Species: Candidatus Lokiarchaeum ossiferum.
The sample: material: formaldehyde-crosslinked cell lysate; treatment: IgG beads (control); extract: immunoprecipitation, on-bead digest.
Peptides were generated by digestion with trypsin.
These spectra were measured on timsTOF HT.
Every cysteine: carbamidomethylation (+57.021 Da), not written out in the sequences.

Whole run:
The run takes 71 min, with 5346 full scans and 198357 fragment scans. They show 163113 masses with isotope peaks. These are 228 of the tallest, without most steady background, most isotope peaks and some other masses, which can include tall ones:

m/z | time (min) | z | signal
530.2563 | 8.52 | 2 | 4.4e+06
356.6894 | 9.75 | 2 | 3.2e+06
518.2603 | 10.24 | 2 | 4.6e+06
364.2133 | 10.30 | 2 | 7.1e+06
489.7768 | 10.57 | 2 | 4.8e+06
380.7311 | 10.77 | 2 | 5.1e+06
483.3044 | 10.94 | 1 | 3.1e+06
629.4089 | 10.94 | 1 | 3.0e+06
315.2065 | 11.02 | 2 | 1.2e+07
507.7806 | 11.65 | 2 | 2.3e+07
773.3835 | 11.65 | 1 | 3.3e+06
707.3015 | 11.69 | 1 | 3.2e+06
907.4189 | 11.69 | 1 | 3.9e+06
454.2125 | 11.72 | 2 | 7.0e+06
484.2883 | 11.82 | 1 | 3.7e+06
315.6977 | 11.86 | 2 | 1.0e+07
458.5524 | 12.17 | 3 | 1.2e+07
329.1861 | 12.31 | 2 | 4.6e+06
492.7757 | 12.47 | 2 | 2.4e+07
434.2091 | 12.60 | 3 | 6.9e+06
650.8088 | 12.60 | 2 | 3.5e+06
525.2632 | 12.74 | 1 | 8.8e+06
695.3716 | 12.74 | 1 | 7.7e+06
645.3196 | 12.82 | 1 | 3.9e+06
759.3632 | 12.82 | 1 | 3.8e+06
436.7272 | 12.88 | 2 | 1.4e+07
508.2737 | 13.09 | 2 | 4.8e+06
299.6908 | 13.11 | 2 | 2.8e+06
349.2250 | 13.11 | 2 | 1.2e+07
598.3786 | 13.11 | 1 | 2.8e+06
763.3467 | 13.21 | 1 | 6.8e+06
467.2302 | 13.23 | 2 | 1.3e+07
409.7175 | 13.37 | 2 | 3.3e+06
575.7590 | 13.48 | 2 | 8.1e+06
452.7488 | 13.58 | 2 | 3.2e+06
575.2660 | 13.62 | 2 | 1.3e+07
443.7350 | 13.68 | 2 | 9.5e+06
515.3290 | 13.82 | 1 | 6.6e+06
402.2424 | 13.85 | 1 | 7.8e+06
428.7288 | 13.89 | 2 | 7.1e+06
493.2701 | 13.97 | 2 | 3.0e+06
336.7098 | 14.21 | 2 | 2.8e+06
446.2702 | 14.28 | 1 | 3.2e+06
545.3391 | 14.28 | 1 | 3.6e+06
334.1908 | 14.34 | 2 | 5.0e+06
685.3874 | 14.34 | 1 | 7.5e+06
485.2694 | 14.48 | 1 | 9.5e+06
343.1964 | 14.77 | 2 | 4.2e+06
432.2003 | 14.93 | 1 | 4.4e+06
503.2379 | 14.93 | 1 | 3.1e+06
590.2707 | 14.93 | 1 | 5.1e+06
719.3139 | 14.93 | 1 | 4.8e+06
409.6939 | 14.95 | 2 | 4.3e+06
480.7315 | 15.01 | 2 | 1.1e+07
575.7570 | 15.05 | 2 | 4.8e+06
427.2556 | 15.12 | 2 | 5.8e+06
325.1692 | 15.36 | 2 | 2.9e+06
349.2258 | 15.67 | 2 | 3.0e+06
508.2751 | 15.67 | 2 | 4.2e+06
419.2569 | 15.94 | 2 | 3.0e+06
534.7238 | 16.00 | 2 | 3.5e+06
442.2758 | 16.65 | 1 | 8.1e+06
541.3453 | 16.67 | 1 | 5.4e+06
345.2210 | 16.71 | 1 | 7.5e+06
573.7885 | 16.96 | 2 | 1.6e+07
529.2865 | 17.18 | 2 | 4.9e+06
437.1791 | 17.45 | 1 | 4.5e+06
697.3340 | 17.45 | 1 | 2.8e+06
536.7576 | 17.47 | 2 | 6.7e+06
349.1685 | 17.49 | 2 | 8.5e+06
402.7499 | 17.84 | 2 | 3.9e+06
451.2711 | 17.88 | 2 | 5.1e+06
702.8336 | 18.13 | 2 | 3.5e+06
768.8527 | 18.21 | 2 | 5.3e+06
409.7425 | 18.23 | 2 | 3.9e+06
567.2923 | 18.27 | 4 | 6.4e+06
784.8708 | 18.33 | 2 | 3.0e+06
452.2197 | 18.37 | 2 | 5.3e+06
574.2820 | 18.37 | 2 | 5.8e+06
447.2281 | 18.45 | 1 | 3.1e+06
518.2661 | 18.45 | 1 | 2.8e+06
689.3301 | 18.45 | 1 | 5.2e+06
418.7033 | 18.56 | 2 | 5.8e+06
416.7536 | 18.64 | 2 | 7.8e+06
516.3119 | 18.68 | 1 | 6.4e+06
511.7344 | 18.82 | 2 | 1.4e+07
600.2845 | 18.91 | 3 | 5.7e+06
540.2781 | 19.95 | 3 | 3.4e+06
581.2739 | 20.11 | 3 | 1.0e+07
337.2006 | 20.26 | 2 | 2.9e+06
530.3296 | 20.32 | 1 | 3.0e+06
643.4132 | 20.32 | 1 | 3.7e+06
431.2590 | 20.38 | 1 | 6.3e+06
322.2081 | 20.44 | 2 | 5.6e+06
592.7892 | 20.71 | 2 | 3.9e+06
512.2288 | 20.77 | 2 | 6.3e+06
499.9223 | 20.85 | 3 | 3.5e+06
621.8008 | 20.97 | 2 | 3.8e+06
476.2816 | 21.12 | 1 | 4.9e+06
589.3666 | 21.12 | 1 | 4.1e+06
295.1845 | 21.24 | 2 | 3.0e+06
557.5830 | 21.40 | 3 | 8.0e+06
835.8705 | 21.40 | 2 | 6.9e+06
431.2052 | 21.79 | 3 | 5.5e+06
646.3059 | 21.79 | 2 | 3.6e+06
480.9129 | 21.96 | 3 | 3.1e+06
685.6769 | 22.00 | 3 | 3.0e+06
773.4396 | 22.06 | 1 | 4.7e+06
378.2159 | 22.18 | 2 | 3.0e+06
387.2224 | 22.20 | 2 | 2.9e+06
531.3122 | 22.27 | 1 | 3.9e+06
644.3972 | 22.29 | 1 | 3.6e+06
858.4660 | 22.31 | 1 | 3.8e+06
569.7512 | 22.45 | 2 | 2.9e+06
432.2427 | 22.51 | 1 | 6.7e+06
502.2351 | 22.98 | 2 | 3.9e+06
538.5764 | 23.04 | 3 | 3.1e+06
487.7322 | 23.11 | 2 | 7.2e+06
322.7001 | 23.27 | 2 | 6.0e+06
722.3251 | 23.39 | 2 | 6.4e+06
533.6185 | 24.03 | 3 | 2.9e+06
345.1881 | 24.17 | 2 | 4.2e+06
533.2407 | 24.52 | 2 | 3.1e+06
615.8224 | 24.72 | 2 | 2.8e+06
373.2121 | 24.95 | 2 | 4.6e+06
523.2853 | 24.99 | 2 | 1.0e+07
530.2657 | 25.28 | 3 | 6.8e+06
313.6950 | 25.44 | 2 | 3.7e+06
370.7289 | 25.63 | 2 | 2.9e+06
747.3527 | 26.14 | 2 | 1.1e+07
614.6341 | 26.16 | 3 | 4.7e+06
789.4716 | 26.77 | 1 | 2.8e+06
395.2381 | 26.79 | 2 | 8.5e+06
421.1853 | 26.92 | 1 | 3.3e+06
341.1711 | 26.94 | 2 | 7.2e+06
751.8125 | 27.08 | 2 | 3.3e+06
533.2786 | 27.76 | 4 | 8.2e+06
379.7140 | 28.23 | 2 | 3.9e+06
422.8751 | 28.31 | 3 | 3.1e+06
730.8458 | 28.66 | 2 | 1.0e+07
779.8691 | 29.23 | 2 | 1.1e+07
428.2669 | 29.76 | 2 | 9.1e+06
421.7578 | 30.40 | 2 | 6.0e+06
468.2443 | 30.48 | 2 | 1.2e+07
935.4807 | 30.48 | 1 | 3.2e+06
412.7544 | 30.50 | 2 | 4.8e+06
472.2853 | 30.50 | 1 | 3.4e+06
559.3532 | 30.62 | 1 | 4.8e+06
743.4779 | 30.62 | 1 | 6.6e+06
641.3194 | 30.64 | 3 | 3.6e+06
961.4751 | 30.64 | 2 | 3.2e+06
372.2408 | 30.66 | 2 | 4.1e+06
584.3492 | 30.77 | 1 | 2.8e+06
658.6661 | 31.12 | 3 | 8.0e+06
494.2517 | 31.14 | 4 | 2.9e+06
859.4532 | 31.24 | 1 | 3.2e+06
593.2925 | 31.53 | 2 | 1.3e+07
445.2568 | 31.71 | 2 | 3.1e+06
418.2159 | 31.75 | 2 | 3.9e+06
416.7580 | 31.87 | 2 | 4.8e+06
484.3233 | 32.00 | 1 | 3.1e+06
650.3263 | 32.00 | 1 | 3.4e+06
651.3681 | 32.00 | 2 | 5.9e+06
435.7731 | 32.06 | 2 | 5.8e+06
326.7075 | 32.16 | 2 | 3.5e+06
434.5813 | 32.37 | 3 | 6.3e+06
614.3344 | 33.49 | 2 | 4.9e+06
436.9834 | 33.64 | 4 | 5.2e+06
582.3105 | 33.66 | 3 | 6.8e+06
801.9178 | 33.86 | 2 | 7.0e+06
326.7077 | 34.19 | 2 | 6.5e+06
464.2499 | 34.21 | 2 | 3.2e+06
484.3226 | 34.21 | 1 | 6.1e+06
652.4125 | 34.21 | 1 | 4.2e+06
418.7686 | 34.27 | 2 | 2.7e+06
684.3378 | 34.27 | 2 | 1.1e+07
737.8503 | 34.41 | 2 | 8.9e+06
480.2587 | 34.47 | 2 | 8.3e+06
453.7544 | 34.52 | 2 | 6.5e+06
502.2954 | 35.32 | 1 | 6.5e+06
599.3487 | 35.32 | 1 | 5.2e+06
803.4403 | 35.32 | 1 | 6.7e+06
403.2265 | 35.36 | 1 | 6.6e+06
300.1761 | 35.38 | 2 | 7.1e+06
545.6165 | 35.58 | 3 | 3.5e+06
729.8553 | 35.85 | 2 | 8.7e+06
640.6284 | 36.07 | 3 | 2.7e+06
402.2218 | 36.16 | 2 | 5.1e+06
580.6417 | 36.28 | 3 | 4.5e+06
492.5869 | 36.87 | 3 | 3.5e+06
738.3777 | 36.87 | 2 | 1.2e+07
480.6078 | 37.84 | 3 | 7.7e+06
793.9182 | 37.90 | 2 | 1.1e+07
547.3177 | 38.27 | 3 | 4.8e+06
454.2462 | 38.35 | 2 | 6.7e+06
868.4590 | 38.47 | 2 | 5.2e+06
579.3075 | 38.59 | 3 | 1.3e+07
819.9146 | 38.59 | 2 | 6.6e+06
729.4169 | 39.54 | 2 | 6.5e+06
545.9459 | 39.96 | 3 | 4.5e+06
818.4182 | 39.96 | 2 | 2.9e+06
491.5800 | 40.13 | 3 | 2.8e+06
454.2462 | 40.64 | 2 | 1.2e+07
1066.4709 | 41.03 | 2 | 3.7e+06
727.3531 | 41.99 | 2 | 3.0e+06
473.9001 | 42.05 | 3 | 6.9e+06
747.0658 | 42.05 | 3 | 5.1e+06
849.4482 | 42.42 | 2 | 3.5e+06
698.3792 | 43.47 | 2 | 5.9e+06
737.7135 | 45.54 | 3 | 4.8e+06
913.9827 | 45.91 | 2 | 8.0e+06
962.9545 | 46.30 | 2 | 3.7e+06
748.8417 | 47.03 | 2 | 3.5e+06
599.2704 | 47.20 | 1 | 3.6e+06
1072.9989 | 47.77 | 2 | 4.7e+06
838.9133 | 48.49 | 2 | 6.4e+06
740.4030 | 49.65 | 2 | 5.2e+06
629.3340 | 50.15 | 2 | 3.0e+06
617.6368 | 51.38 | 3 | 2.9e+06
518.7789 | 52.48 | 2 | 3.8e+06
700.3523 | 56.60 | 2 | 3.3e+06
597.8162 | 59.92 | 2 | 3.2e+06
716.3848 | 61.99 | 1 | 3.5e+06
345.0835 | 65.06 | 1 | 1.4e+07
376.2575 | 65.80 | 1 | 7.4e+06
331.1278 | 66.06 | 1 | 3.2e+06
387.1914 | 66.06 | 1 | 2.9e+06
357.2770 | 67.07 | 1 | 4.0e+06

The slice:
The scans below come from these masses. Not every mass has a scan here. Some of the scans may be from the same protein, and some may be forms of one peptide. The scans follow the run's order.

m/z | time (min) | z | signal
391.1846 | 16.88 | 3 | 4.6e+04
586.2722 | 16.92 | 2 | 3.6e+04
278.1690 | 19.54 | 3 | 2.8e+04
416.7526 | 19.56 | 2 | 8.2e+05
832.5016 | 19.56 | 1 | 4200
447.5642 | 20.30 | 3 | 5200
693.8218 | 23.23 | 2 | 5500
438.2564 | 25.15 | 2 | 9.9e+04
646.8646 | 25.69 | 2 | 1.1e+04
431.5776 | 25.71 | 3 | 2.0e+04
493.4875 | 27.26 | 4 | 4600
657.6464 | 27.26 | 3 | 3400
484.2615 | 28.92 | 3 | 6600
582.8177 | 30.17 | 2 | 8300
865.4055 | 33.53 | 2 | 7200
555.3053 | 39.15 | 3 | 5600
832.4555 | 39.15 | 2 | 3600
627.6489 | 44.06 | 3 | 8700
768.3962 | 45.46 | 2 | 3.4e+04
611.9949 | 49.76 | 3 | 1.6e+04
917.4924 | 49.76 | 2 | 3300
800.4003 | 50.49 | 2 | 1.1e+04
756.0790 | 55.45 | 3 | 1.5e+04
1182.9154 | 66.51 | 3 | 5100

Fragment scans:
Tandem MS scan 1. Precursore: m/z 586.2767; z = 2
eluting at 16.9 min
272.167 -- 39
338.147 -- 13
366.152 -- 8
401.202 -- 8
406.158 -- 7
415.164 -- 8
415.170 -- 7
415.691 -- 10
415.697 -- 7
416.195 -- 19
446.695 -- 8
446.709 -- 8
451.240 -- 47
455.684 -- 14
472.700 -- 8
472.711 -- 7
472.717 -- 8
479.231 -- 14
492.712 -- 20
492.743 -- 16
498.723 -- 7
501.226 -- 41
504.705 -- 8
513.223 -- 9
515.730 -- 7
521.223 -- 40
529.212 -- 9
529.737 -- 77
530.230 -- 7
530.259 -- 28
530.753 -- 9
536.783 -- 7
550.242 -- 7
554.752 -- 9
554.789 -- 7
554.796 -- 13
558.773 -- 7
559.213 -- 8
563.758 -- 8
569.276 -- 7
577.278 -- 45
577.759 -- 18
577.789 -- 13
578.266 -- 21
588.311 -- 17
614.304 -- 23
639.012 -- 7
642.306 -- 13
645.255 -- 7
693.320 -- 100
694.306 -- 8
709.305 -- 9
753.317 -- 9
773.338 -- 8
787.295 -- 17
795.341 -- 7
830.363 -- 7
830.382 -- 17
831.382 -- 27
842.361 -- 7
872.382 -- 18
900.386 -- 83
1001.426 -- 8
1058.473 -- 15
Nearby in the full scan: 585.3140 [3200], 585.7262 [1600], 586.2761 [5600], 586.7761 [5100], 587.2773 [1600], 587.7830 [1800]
Ion assignments:
272.167,y2 +PR
530.259,y4 +EE
693.320,y5 +Y
830.382,y6 +H
415.691,y6^2
472.717,y7^2 +N
1001.426,y8 +G
501.226,y8^2
1058.473,y9 +G
529.737,y9^2
479.231,b5
642.306,b6 +Y
900.386,b8 +EE
513.223,y4-17
492.712,y8-17^2
521.223,y9-17^2
753.317,b7-18
451.240,a5
614.304,a6
577.278,p-18^2
577.759,p-17^2
366.152,internal GGNH
415.170,internal NHY
559.213,internal HYEE
Suggested sequence: LGGNHYEEPR
Est. probability: 99%
Not ruled out: n/a

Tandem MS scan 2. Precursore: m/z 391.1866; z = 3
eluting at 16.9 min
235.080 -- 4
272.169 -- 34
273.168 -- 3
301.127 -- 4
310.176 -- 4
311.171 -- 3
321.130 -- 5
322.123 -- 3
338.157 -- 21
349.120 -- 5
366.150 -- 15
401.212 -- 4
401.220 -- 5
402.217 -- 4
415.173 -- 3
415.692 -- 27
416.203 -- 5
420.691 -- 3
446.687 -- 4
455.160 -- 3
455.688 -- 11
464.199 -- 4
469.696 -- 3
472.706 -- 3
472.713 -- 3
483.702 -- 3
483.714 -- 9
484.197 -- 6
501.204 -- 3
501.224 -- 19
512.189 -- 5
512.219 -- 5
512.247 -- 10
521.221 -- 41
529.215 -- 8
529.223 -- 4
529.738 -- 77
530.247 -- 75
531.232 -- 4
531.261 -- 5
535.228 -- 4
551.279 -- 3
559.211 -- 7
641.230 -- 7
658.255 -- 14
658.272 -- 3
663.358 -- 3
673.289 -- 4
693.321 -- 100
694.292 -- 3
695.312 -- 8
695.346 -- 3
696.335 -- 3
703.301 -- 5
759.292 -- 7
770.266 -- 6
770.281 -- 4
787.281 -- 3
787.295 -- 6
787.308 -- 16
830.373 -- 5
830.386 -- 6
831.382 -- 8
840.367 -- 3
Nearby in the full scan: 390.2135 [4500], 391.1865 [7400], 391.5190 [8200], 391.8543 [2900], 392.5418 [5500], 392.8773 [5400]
The same neutral mass as scan 1, at another charge and at about the same time. Recurring here: scan 1's y2, y4, y5, y6, y6^2, y7^2, y8^2 and y9^2.
Ion assignments:
272.169,y2 +PR
401.212,y3 +E
530.247,y4 +E
693.321,y5 +Y
830.373,y6 +H
415.692,y6^2
472.713,y7^2 +N
501.224,y8^2 +G
529.738,y9^2 +G
512.247,y4-18
338.157,y5-18^2
464.199,y7-17^2
521.221,y9-17^2
301.127,internal HY
366.150,internal GGNH
415.173,internal NHY
559.211,internal HYEE
Suggested sequence: LGGNHYEEPR
Est. probability: 99%
Not ruled out: n/a

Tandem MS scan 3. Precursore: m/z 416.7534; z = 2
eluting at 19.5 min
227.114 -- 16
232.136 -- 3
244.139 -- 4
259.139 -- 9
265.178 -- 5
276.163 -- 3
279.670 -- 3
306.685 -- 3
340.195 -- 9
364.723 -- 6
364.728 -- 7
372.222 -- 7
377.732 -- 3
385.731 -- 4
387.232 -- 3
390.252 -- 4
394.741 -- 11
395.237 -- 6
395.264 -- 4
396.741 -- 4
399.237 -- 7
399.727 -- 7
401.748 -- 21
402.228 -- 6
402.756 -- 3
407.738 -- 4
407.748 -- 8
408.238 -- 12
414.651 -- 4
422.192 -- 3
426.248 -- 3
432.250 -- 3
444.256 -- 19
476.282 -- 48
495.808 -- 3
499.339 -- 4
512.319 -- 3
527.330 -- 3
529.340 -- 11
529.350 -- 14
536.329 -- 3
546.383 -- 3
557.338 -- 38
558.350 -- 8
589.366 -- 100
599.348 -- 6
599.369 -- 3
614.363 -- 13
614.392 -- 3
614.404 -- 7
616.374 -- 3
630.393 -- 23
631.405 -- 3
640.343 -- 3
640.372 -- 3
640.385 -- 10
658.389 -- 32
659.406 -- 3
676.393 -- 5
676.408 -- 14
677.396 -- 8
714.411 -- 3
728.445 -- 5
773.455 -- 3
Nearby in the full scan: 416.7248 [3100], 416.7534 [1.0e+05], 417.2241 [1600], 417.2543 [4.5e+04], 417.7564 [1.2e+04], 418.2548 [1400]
Ion assignments:
276.163,y2 +TR
476.282,y4 +SI
589.366,y5 +I
244.139,b2 +SR
444.256,b4 +IS
557.338,b5 +I
658.389,b6 +T
259.139,y2-17
372.222,y3-17
728.445,y6-17
364.723,y6-17^2
227.114,b2-17
340.195,b3-17
426.248,b4-18
640.372,b6-18
630.393,a6
407.748,p-18^2
408.238,p-17^2
Suggested sequence: SRISITR
Est. probability: 99%
Not ruled out: n/a

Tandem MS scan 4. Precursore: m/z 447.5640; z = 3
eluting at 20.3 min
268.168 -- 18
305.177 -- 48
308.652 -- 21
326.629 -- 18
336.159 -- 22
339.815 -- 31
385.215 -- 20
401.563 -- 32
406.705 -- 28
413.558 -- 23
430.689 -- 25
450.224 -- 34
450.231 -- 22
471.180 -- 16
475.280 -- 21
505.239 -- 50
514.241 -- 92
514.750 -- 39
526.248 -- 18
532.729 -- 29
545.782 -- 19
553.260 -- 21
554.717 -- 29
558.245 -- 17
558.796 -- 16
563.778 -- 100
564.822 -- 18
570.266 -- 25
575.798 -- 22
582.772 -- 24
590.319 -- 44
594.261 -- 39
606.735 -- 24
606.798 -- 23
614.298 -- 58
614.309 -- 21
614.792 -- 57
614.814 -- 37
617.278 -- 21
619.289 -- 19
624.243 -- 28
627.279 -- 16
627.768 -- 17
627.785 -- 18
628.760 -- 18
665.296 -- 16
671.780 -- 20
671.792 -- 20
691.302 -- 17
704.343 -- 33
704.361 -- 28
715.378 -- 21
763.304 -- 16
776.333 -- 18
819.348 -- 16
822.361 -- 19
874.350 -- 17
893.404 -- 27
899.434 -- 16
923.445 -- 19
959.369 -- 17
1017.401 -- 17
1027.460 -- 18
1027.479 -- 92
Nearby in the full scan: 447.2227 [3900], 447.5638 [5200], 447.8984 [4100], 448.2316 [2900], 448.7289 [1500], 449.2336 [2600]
Ion assignments:
305.177,y3 +ASK
475.280,y5 +AV
590.319,y6 +D
704.361,y7 +N
1027.479,y10 +EGH
514.241,y10^2
563.778,y11^2 +V
614.298,y12^2 +T
505.239,y10-18^2
Suggested sequence: LTVEGHNDAVASK
Est. probability: 99%
Not ruled out: n/a

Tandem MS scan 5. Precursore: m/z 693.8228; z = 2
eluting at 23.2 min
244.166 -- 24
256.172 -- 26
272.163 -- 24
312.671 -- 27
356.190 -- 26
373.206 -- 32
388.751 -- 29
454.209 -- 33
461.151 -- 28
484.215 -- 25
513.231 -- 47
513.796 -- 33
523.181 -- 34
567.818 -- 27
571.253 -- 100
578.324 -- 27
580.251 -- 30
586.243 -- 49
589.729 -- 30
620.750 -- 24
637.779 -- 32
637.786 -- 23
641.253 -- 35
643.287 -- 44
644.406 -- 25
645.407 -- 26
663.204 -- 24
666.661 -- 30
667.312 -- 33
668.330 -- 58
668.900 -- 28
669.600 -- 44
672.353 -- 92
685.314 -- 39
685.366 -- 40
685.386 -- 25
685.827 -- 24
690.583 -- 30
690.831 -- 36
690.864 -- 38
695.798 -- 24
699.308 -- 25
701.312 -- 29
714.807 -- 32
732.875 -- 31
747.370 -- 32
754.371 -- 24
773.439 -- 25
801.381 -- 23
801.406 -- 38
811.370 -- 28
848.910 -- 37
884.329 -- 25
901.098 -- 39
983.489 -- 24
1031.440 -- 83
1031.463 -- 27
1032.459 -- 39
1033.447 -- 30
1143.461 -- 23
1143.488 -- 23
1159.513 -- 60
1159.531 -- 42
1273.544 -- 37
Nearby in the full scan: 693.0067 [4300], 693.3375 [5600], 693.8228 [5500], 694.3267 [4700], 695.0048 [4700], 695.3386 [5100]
Ion assignments:
244.166,y2 +PK
373.206,y3 +E
672.353,y6 +GEI
801.406,y7 +E
1031.463,y9 +DD
1159.513,y10 +Q
580.251,y10^2
1273.544,y11 +N
356.190,b3 +INQ
586.243,b5 +DD
1143.488,b10
571.253,y10-18^2
884.329,b8-17
685.314,p-17^2
Suggested sequence: INQDDEGEIEPK
Est. probability: 99%
Not ruled out: n/a

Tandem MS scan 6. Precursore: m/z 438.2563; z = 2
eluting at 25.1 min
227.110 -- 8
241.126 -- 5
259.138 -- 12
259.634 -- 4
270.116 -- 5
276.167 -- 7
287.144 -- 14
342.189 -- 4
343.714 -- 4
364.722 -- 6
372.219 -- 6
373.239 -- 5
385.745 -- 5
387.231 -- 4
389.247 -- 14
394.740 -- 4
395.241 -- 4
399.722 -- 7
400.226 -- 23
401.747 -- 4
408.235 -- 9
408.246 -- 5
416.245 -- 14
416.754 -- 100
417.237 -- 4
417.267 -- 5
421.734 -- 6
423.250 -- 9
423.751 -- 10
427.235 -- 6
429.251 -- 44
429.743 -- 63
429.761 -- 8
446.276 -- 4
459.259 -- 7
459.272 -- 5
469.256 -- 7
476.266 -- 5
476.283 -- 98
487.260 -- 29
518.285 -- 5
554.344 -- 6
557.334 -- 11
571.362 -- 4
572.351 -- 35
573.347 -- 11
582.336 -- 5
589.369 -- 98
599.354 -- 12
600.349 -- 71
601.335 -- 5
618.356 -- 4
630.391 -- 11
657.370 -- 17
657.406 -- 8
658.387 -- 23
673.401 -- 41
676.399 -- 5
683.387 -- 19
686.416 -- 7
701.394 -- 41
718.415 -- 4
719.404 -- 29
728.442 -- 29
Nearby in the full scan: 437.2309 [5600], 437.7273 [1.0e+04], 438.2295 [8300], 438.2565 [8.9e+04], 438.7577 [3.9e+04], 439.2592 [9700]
Relative to scan 3, the neutral mass is about 43.01 Da heavier. Shared peaks include scan 3's y2, y4 and y5. Moved by the same mass: scan 3's b2 to 287.144, b4 to 487.260, b5 to 600.349, b6 to 701.394.
Ion assignments:
276.167,y2 +TR
389.247,y3 +I
476.283,y4 +S
589.369,y5 +I
373.239,y6^2 +R
287.144,b2 +[+43.0058]-SR
400.226,b3 +I
487.260,b4 +S
600.349,b5 +I
701.394,b6 +T
259.138,y2-17
372.219,y3-17
459.259,y4-17
571.362,y5-18
572.351,y5-17
728.442,y6-17
364.722,y6-17^2
270.116,b2-17
469.256,b4-18
582.336,b5-18
683.387,b6-18
342.189,b6-18^2
673.401,a6
429.251,p-18^2
429.743,p-17^2
Suggested sequence: [+43.0058]-SRISITR
Est. probability: 90%
Not ruled out: n/a

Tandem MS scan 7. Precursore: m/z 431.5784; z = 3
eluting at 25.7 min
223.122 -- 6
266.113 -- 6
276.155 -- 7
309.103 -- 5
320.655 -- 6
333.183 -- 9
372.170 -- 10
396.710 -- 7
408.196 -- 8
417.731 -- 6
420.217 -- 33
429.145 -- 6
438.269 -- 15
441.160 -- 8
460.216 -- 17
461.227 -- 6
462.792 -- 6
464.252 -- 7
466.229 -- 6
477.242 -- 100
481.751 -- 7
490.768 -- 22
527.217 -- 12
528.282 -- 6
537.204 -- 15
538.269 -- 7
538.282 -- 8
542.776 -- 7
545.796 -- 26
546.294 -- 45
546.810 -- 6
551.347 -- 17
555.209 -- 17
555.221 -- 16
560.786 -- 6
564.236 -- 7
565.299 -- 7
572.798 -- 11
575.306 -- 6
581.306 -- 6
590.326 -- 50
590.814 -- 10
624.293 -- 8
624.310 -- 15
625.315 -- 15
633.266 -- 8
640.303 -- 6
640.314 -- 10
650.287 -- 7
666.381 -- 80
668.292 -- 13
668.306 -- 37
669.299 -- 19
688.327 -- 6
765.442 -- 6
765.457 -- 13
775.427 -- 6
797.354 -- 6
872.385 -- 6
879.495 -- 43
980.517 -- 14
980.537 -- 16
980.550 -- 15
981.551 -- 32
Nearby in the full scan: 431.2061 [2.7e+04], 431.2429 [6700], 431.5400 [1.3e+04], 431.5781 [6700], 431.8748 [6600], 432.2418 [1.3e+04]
Ion assignments:
438.269,y3 +YKK
551.347,y4 +L
666.381,y5 +D
765.457,y6 +V
879.495,y7 +N
980.537,y8 +T
490.768,y8^2
590.326,y10^2 +AQ
528.282,b5
545.796,y9-18^2
546.294,y9-17^2
581.306,y10-18^2
565.299,b10-17^2
Suggested sequence: IAQTNVDLYKK
Est. probability: 99%
Not ruled out: n/a

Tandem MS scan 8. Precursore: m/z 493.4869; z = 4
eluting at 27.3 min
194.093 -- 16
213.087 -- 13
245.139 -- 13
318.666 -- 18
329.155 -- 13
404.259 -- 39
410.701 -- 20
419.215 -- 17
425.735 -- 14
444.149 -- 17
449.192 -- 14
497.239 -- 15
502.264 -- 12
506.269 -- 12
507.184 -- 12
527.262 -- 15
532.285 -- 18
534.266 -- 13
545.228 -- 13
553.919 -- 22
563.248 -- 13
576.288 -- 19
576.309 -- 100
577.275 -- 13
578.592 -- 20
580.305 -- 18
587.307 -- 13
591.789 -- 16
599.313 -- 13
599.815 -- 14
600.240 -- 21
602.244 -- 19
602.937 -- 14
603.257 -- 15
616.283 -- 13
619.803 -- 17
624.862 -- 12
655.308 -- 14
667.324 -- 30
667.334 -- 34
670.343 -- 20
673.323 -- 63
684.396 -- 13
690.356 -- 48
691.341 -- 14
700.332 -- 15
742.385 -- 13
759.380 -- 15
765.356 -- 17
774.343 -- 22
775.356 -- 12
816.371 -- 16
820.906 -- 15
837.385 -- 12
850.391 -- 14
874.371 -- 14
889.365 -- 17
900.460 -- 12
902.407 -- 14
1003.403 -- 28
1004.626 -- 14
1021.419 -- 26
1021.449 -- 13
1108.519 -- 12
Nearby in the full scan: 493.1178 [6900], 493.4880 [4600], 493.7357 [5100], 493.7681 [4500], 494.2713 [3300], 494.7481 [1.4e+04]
Ion assignments:
404.259,y3 +TRK
576.309,y5 +GD
690.356,y6 +N
419.215,y7^2 +F
667.324,y12^2
502.264,y4-17
673.323,y6-17
410.701,y7-17^2
774.343,b7-18
Suggested sequence: IEEEHPGLDNFNGDTRK
Est. probability: 90%
Not ruled out: n/a

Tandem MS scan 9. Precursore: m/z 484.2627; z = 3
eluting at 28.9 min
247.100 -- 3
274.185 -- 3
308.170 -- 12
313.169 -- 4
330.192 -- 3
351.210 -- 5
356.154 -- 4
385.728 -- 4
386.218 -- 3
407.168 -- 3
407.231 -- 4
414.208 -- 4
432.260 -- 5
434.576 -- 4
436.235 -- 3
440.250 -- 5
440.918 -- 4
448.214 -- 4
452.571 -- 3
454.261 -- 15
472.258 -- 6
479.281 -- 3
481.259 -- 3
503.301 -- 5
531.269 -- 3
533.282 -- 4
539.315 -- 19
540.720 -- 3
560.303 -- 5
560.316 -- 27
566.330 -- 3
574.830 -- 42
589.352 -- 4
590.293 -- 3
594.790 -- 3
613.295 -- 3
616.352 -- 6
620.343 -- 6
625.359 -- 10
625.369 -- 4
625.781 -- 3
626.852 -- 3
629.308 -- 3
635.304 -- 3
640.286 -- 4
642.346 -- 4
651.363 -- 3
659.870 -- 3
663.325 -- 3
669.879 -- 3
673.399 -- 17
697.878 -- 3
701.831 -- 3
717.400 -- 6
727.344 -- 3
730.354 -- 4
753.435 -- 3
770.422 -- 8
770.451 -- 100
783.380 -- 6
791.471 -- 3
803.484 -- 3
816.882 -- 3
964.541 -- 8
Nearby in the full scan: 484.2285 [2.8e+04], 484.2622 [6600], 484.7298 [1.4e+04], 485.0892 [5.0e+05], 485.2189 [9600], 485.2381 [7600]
Ion assignments:
432.260,y4
503.301,y5 +A
560.316,y6 +G
673.399,y7 +L
770.451,y8 +P
385.728,y8^2
454.261,y9^2 +H
964.541,y10 +G
539.315,y11^2 +I
574.830,y12^2 +A
625.359,y13^2 +T
753.435,y8-17
616.352,y13-18^2
659.870,y14-18^2
356.154,b5-18
663.325,b8-18
Suggested sequence: GGSTAIGHPLGASGIR
Est. probability: 99%
Not ruled out: n/a

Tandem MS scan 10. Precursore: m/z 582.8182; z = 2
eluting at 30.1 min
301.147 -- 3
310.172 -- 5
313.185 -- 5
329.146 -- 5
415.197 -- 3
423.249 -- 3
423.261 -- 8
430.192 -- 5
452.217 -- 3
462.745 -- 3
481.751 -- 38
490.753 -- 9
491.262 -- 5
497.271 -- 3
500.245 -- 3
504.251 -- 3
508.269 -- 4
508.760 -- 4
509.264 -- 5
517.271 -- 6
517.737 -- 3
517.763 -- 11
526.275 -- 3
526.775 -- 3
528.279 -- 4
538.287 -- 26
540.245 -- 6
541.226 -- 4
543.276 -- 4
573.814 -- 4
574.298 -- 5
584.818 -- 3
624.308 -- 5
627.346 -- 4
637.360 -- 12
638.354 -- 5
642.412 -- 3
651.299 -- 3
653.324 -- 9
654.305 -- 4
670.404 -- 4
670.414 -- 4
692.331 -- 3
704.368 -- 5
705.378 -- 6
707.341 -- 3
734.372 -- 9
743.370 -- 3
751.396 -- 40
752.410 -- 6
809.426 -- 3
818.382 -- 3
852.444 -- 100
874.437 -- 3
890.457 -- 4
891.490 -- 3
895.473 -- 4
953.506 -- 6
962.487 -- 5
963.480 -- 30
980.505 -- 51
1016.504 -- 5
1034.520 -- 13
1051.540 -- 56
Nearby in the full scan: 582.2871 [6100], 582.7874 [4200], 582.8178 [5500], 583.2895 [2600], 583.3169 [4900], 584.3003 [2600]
Against scan 7, the neutral mass is about 128.09 Da lighter. Recurring here: that scan's b5. Moved by the same mass: scan 7's y3 to 310.172 (y2 here), y4 to 423.261 (y3 here), y5 to 538.287 (y4 here), y6 to 637.360 (y5 here), y7 to 751.396 (y6 here).
Ion assignments:
310.172,y2 +YK
423.261,y3 +L
538.287,y4 +D
637.360,y5 +V
751.396,y6 +N
852.444,y7 +T
980.505,y8 +Q
490.753,y8^2
1051.540,y9 +A
526.275,y9^2
313.185,b3 +IAQ
528.279,b5 +TN
627.346,b6 +V
734.372,y6-17
962.487,y8-18
963.480,y8-17
481.751,y8-18^2
1034.520,y9-17
517.271,y9-18^2
517.763,y9-17^2
573.814,p-18^2
574.298,p-17^2
329.146,internal NVD
430.192,internal TNVD
526.775,y9^2 iso1
Suggested sequence: IAQTNVDLYK
Est. probability: 99%
Not ruled out: n/a

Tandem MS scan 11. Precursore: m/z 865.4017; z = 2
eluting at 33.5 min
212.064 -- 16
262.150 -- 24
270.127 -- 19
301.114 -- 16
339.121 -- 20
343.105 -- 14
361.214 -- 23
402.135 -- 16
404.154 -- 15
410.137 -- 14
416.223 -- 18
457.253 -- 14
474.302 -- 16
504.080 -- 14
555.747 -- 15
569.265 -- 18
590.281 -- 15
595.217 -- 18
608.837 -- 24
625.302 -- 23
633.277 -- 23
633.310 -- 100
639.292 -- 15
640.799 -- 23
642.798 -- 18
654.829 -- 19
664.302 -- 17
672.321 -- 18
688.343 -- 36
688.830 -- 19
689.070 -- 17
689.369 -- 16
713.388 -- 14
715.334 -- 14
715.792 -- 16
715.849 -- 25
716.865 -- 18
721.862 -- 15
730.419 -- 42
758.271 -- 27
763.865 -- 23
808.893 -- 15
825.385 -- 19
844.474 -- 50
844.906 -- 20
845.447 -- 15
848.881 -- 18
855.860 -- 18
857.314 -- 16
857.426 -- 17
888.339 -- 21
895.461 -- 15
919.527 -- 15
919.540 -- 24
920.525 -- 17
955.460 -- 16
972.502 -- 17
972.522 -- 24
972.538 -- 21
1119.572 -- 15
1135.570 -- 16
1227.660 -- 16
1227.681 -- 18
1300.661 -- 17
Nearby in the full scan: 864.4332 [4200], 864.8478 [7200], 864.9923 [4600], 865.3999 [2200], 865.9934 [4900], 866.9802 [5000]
Ion assignments:
262.150,y2 +SR
361.214,y3 +V
474.302,y4 +I
730.419,y6 +QQ
844.474,y7 +N
972.522,y8 +Q
1135.570,y9 +Y
301.114,b4
595.217,b6 +MY
758.271,b7 +Y
713.388,y6-17
212.064,b3-18
Suggested sequence: DGGAMYYQNQQIVSR
Est. probability: 99%
Not ruled out: n/a

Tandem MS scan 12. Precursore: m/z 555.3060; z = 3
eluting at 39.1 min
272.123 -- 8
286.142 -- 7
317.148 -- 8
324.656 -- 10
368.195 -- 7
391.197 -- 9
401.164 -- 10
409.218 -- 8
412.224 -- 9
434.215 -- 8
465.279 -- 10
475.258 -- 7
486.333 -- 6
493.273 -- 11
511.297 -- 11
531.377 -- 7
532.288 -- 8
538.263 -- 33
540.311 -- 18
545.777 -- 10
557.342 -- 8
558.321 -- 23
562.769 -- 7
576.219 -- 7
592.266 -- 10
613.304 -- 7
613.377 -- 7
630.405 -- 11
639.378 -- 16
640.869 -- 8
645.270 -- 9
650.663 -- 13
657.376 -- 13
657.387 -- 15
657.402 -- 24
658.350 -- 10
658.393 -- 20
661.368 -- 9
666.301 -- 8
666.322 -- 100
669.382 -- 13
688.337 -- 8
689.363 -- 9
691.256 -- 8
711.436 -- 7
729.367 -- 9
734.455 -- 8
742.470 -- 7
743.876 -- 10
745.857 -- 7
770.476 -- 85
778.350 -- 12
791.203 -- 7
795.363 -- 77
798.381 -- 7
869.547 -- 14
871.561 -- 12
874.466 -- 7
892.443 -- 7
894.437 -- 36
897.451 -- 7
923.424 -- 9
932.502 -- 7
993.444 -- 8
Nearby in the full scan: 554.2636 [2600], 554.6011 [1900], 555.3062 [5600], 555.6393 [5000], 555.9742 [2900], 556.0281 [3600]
Ion assignments:
409.218,y3 +AYR
538.263,y4 +E
666.322,y6 +GA
795.363,y7 +E
894.437,y8 +V
558.321,b6
657.387,b7 +V
770.476,b8 +I
869.547,b9 +V
592.266,y5-17
324.656,y6-18^2
540.311,b6-18
639.378,b7-18
272.123,internal AEA
286.142,internal VEG
Suggested sequence: KAGVTTVIVEGAEAYR
Est. probability: 90%
Not ruled out: n/a

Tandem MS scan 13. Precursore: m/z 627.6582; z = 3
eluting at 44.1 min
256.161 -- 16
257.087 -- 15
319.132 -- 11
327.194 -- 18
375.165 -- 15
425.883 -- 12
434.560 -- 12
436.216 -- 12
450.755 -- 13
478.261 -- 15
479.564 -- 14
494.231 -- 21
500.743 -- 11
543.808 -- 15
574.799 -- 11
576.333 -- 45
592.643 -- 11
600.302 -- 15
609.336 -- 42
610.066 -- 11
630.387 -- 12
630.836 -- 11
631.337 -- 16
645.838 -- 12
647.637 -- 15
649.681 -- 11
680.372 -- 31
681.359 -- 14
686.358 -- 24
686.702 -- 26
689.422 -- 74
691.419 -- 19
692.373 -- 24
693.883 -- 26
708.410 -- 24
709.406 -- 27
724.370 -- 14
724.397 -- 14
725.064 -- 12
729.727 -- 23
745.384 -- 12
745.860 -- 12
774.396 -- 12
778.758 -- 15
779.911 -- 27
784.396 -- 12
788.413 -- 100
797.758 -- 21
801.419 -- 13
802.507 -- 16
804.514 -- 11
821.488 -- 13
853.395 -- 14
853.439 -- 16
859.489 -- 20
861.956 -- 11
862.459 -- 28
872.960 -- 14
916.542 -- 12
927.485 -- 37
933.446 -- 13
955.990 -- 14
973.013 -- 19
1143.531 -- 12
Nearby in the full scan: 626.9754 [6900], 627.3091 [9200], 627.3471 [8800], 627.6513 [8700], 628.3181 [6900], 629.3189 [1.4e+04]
Ion assignments:
609.336,y5
708.410,y6 +V
821.488,y7 +L
543.808,y9^2 +HQ
630.836,y11^2 +SS
680.372,y12^2 +V
788.413,y14^2 +SE
861.956,y15^2 +F
779.911,y14-17^2
853.439,y15-17^2
375.165,b4-18
631.337,y11^2 iso1
Suggested sequence: SAFSEVSSHQLVGYTLR
Est. probability: 99%
Not ruled out: n/a

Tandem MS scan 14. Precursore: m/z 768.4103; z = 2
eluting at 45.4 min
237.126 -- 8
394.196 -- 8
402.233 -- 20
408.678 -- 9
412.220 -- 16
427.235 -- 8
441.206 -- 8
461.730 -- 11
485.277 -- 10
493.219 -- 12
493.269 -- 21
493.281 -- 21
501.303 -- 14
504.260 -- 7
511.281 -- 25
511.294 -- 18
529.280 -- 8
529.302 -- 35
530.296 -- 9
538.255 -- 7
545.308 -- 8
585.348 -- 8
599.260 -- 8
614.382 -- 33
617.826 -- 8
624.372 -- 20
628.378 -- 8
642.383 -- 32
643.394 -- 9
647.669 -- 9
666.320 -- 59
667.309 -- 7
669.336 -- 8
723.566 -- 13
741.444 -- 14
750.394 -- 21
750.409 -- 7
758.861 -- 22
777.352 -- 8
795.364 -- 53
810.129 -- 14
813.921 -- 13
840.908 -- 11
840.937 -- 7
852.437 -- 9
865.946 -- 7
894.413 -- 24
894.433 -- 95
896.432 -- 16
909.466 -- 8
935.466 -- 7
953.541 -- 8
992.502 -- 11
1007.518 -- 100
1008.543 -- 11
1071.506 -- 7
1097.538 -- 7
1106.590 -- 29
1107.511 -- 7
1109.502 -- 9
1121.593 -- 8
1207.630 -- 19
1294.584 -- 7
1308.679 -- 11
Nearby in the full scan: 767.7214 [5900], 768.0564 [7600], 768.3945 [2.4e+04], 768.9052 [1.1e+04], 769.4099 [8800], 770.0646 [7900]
Against scan 12, this peptide measures about 128.09 Da lighter. The peaks in common include that scan's y4, y6, y7 and y8. Moved by the same mass: scan 12's b7 to 529.302 (b6 here), b8 to 642.383 (b7 here), b9 to 741.444 (b8 here).
Ion assignments:
538.255,y4
666.320,y6 +GA
795.364,y7 +E
894.433,y8 +V
1007.518,y9 +I
504.260,y9^2
1106.590,y10 +V
1207.630,y11 +T
1308.679,y12 +T
529.302,b6
642.383,b7 +I
741.444,b8 +V
777.352,y7-18
412.220,b5-18
511.281,b6-18
624.372,b7-18
501.303,a6
Suggested sequence: AGVTTVIVEGAEAYR
Est. probability: 99%
Not ruled out: n/a

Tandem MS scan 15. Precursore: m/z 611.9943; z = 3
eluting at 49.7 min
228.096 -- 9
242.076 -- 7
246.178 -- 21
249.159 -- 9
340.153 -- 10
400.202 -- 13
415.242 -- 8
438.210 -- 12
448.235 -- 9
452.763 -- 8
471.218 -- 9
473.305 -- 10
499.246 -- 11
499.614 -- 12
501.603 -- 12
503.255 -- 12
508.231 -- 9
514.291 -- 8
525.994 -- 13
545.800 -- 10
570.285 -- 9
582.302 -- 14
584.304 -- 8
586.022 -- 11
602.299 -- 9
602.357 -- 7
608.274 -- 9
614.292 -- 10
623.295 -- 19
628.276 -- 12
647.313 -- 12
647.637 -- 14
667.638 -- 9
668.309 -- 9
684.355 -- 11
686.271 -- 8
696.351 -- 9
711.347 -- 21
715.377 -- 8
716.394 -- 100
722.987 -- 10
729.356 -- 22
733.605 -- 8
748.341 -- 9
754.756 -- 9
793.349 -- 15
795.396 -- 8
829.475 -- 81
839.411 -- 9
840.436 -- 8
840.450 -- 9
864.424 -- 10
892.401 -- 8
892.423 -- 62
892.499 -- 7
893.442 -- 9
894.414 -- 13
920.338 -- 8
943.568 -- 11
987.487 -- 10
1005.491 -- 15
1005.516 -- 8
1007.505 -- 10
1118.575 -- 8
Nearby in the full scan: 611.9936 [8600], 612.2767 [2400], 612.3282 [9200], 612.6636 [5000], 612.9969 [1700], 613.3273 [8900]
Ion assignments:
246.178,y2 +VK
473.305,y4 +NL
602.357,y5 +E
716.394,y6 +N
829.475,y7 +L
415.242,y7^2
400.202,b3 +VYH
729.356,b6 +LSE
892.423,b7 +Y
1005.516,b8 +L
503.255,b8^2
1118.575,b9 +L
582.302,b5-18
711.347,b6-18
987.487,b8-18
864.424,a7
471.218,internal LNEN
Suggested sequence: VYHLSEYLLNENLVK
Est. probability: 99%
Not ruled out: n/a

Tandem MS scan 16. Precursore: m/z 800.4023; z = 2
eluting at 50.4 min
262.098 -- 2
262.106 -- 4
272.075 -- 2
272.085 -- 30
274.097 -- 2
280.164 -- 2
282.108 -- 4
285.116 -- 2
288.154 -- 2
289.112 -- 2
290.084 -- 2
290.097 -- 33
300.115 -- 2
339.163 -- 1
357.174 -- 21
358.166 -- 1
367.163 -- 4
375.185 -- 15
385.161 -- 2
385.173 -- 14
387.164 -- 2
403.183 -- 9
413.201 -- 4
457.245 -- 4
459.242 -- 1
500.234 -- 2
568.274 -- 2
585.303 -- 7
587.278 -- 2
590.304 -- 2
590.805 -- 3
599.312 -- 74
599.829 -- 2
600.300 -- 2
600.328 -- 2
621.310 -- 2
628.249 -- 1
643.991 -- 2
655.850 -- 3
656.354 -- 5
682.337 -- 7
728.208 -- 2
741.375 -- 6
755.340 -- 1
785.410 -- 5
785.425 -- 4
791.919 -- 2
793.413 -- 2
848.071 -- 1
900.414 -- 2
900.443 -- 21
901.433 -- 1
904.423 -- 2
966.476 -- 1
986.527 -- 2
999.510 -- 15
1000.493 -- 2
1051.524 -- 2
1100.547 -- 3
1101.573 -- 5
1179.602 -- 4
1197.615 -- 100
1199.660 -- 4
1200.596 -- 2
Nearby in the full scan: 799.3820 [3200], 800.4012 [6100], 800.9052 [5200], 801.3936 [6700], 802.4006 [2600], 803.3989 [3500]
Ion assignments:
457.245,y3 +YFK
585.303,y4 +Q
785.425,y6 +SL
900.443,y7 +D
999.510,y8 +V
1100.547,y9 +T
1197.615,y10 +P
599.312,y10^2
655.850,y11^2 +I
290.097,b3 +SDS
403.183,b4 +I
500.234,b5 +P
568.274,y4-17
1179.602,y10-18
590.304,y10-18^2
590.805,y10-17^2
272.085,b3-18
385.173,b4-18
682.337,b7-18
262.106,a3
375.185,a4
413.201,internal DSIP
Suggested sequence: SDSIPTVDSLQYFK
Est. probability: 99%
Not ruled out: n/a

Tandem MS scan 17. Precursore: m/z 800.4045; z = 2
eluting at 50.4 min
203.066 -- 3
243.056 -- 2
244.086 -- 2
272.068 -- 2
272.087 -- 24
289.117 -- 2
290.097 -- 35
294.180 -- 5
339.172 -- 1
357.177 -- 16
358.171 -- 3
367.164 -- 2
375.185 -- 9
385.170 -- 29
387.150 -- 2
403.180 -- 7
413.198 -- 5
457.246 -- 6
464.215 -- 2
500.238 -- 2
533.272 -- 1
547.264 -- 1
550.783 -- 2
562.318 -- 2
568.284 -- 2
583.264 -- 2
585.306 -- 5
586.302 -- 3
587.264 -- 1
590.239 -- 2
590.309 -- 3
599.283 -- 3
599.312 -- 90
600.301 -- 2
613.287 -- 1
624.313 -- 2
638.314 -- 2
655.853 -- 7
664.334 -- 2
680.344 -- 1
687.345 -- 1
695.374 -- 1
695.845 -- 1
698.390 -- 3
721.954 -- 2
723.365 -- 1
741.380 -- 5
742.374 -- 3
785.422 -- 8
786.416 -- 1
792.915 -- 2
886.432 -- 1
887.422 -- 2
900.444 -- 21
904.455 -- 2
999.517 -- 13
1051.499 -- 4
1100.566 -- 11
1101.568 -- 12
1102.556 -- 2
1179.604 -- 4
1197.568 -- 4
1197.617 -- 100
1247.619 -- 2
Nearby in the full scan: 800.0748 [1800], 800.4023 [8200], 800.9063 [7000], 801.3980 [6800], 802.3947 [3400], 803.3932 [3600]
The same precursor as scan 16 and at about the same time. The peaks in common include that scan's y4, y6, y7, y8, y9, y10, y10^2 and y11^2.
Ion assignments:
294.180,y2 +FK
457.246,y3 +Y
585.306,y4 +Q
698.390,y5 +L
785.422,y6 +S
900.444,y7 +D
999.517,y8 +V
1100.566,y9 +T
550.783,y9^2
1197.617,y10 +P
599.312,y10^2
655.853,y11^2 +I
203.066,b2 +SD
290.097,b3 +S
403.180,b4 +I
500.238,b5 +P
568.284,y4-17
1179.604,y10-18
590.309,y10-18^2
272.087,b3-18
385.170,b4-18
583.264,b6-18
375.185,a4
1101.568,y9 iso1
Suggested sequence: SDSIPTVDSLQYFK
Est. probability: 99%
Not ruled out: n/a

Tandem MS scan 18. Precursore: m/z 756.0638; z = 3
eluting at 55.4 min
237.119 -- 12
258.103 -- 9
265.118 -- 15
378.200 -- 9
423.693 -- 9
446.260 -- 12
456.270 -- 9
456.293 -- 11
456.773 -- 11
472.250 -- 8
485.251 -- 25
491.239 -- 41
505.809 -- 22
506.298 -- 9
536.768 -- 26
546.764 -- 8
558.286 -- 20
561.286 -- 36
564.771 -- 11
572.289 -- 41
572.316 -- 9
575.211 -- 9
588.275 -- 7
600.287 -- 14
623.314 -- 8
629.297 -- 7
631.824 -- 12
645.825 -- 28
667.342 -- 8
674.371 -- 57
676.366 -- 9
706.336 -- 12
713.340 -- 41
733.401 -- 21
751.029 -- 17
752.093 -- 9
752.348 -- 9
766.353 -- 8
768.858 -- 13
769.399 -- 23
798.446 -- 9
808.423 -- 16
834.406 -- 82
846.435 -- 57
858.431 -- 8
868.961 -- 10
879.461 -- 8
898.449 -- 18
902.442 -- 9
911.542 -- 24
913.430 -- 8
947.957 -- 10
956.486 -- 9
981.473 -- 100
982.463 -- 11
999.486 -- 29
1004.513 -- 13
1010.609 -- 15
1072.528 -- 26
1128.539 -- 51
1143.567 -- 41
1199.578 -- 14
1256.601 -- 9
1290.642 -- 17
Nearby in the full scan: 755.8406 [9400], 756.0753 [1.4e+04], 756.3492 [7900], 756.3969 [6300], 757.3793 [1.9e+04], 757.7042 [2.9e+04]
Ion assignments:
485.251,y3 +FYR
769.399,y6 +GNI
898.449,y7 +E
999.486,y8 +T
1128.539,y9 +E
564.771,y9^2
1256.601,y10 +Q
808.423,y13^2 +FLV
798.446,b7
911.542,b8 +L
456.270,b8^2
1010.609,b9 +V
505.809,b9^2
981.473,y8-18
982.463,y8-17
491.239,y8-18^2
676.366,b12-17^2
956.486,b17-17^2
Suggested sequence: NIKPPTFLVQETEGNIFYR
Est. probability: 99%
Not ruled out: n/a

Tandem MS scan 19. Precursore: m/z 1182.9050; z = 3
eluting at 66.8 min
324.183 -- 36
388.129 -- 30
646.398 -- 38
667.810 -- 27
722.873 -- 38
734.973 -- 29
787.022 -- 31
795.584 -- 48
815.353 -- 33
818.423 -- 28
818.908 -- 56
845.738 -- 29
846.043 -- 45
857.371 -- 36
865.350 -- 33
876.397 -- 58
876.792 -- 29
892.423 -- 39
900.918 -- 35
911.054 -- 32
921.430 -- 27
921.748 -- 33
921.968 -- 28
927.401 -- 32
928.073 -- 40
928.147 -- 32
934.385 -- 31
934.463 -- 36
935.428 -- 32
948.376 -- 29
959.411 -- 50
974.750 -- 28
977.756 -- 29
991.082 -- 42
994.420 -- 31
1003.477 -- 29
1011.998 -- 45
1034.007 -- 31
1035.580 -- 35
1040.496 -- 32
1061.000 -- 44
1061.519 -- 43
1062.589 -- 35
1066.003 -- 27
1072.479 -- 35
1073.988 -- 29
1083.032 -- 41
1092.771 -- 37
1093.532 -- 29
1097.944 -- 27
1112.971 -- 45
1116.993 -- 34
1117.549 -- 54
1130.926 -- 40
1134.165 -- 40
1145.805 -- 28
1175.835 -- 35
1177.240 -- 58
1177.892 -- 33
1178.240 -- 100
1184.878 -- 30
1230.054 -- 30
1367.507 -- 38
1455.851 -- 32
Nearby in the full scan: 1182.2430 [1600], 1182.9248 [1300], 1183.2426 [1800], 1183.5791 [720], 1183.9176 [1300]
Ion assignments: none
Suggested sequence: none found

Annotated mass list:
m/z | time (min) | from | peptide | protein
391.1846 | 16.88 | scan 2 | LGGNHYEEPR | Dihydromethanophenazine:CoB--CoM heterodisulfide reductase subunit D (A0ABY6HLL8)
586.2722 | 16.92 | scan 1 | LGGNHYEEPR | Dihydromethanophenazine:CoB--CoM heterodisulfide reductase subunit D (A0ABY6HLL8)
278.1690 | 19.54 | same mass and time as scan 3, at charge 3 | SRISITR | -
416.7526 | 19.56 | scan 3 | SRISITR | -
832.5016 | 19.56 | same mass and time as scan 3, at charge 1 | SRISITR | -
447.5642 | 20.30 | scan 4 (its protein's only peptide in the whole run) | LTVEGHNDAVASK | Phosphoglucomutase/phosphomannomutase (A0ABY6I0Y3) (rests on one peptide)
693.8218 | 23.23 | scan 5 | INQDDEGEIEPK | Uncharacterized protein (A0ABY6HMD1)
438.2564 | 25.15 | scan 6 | [+43.0058]-SRISITR | -
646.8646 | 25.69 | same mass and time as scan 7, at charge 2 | IAQTNVDLYKK | Dihydromethanophenazine:CoB--CoM heterodisulfide reductase subunit D (A0ABY6HLL8)
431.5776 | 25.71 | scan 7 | IAQTNVDLYKK | Dihydromethanophenazine:CoB--CoM heterodisulfide reductase subunit D (A0ABY6HLL8)
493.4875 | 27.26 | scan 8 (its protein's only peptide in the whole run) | IEEEHPGLDNFNGDTRK | Histidine kinase N-terminal 7TM region domain-containing protein (A0ABY6HU69) (rests on one peptide)
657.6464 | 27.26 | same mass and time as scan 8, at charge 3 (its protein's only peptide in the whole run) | IEEEHPGLDNFNGDTRK | Histidine kinase N-terminal 7TM region domain-containing protein (A0ABY6HU69) (rests on one peptide)
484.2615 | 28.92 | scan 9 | GGSTAIGHPLGASGIR | 3-ketoacyl-CoA thiolase (A0ABY6HRK5)
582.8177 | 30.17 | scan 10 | IAQTNVDLYK | Dihydromethanophenazine:CoB--CoM heterodisulfide reductase subunit D (A0ABY6HLL8)
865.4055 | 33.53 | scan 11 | DGGAMYYQNQQIVSR | Vitamin B12 import ATP-binding protein BtuD (A0ABY6HYE2)
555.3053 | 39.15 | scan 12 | KAGVTTVIVEGAEAYR | Dihydromethanophenazine:CoB--CoM heterodisulfide reductase subunit D (A0ABY6HLL8)
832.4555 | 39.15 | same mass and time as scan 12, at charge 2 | KAGVTTVIVEGAEAYR | Dihydromethanophenazine:CoB--CoM heterodisulfide reductase subunit D (A0ABY6HLL8)
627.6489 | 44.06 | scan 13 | SAFSEVSSHQLVGYTLR | 3-ketoacyl-CoA thiolase (A0ABY6HRK5)
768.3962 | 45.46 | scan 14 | AGVTTVIVEGAEAYR | Dihydromethanophenazine:CoB--CoM heterodisulfide reductase subunit D (A0ABY6HLL8)
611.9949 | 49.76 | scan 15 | VYHLSEYLLNENLVK | Dihydromethanophenazine:CoB--CoM heterodisulfide reductase subunit D (A0ABY6HLL8)
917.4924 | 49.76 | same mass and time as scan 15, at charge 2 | VYHLSEYLLNENLVK | Dihydromethanophenazine:CoB--CoM heterodisulfide reductase subunit D (A0ABY6HLL8)
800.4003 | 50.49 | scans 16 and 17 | SDSIPTVDSLQYFK | Dihydromethanophenazine:CoB--CoM heterodisulfide reductase subunit D (A0ABY6HLL8)
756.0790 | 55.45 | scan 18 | NIKPPTFLVQETEGNIFYR | 3-ketoacyl-CoA thiolase (A0ABY6HRK5)
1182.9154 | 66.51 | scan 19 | unknown | -

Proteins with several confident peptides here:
- Scans 1, 2, 7, 10, 12, 14, 15, 16 and 17: 7 peptides of Dihydromethanophenazine:CoB--CoM heterodisulfide reductase subunit D (NEF87_000687, A0ABY6HLL8). These scans cover residues 119-132, 208-233, 250-264 and 287-296 of its 383 residues.
- Scans 9, 13 and 18: 3 peptides of 3-ketoacyl-CoA thiolase (NEF87_002423, A0ABY6HRK5). These scans cover residues 27-43, 142-160 and 383-398 of its 436 residues.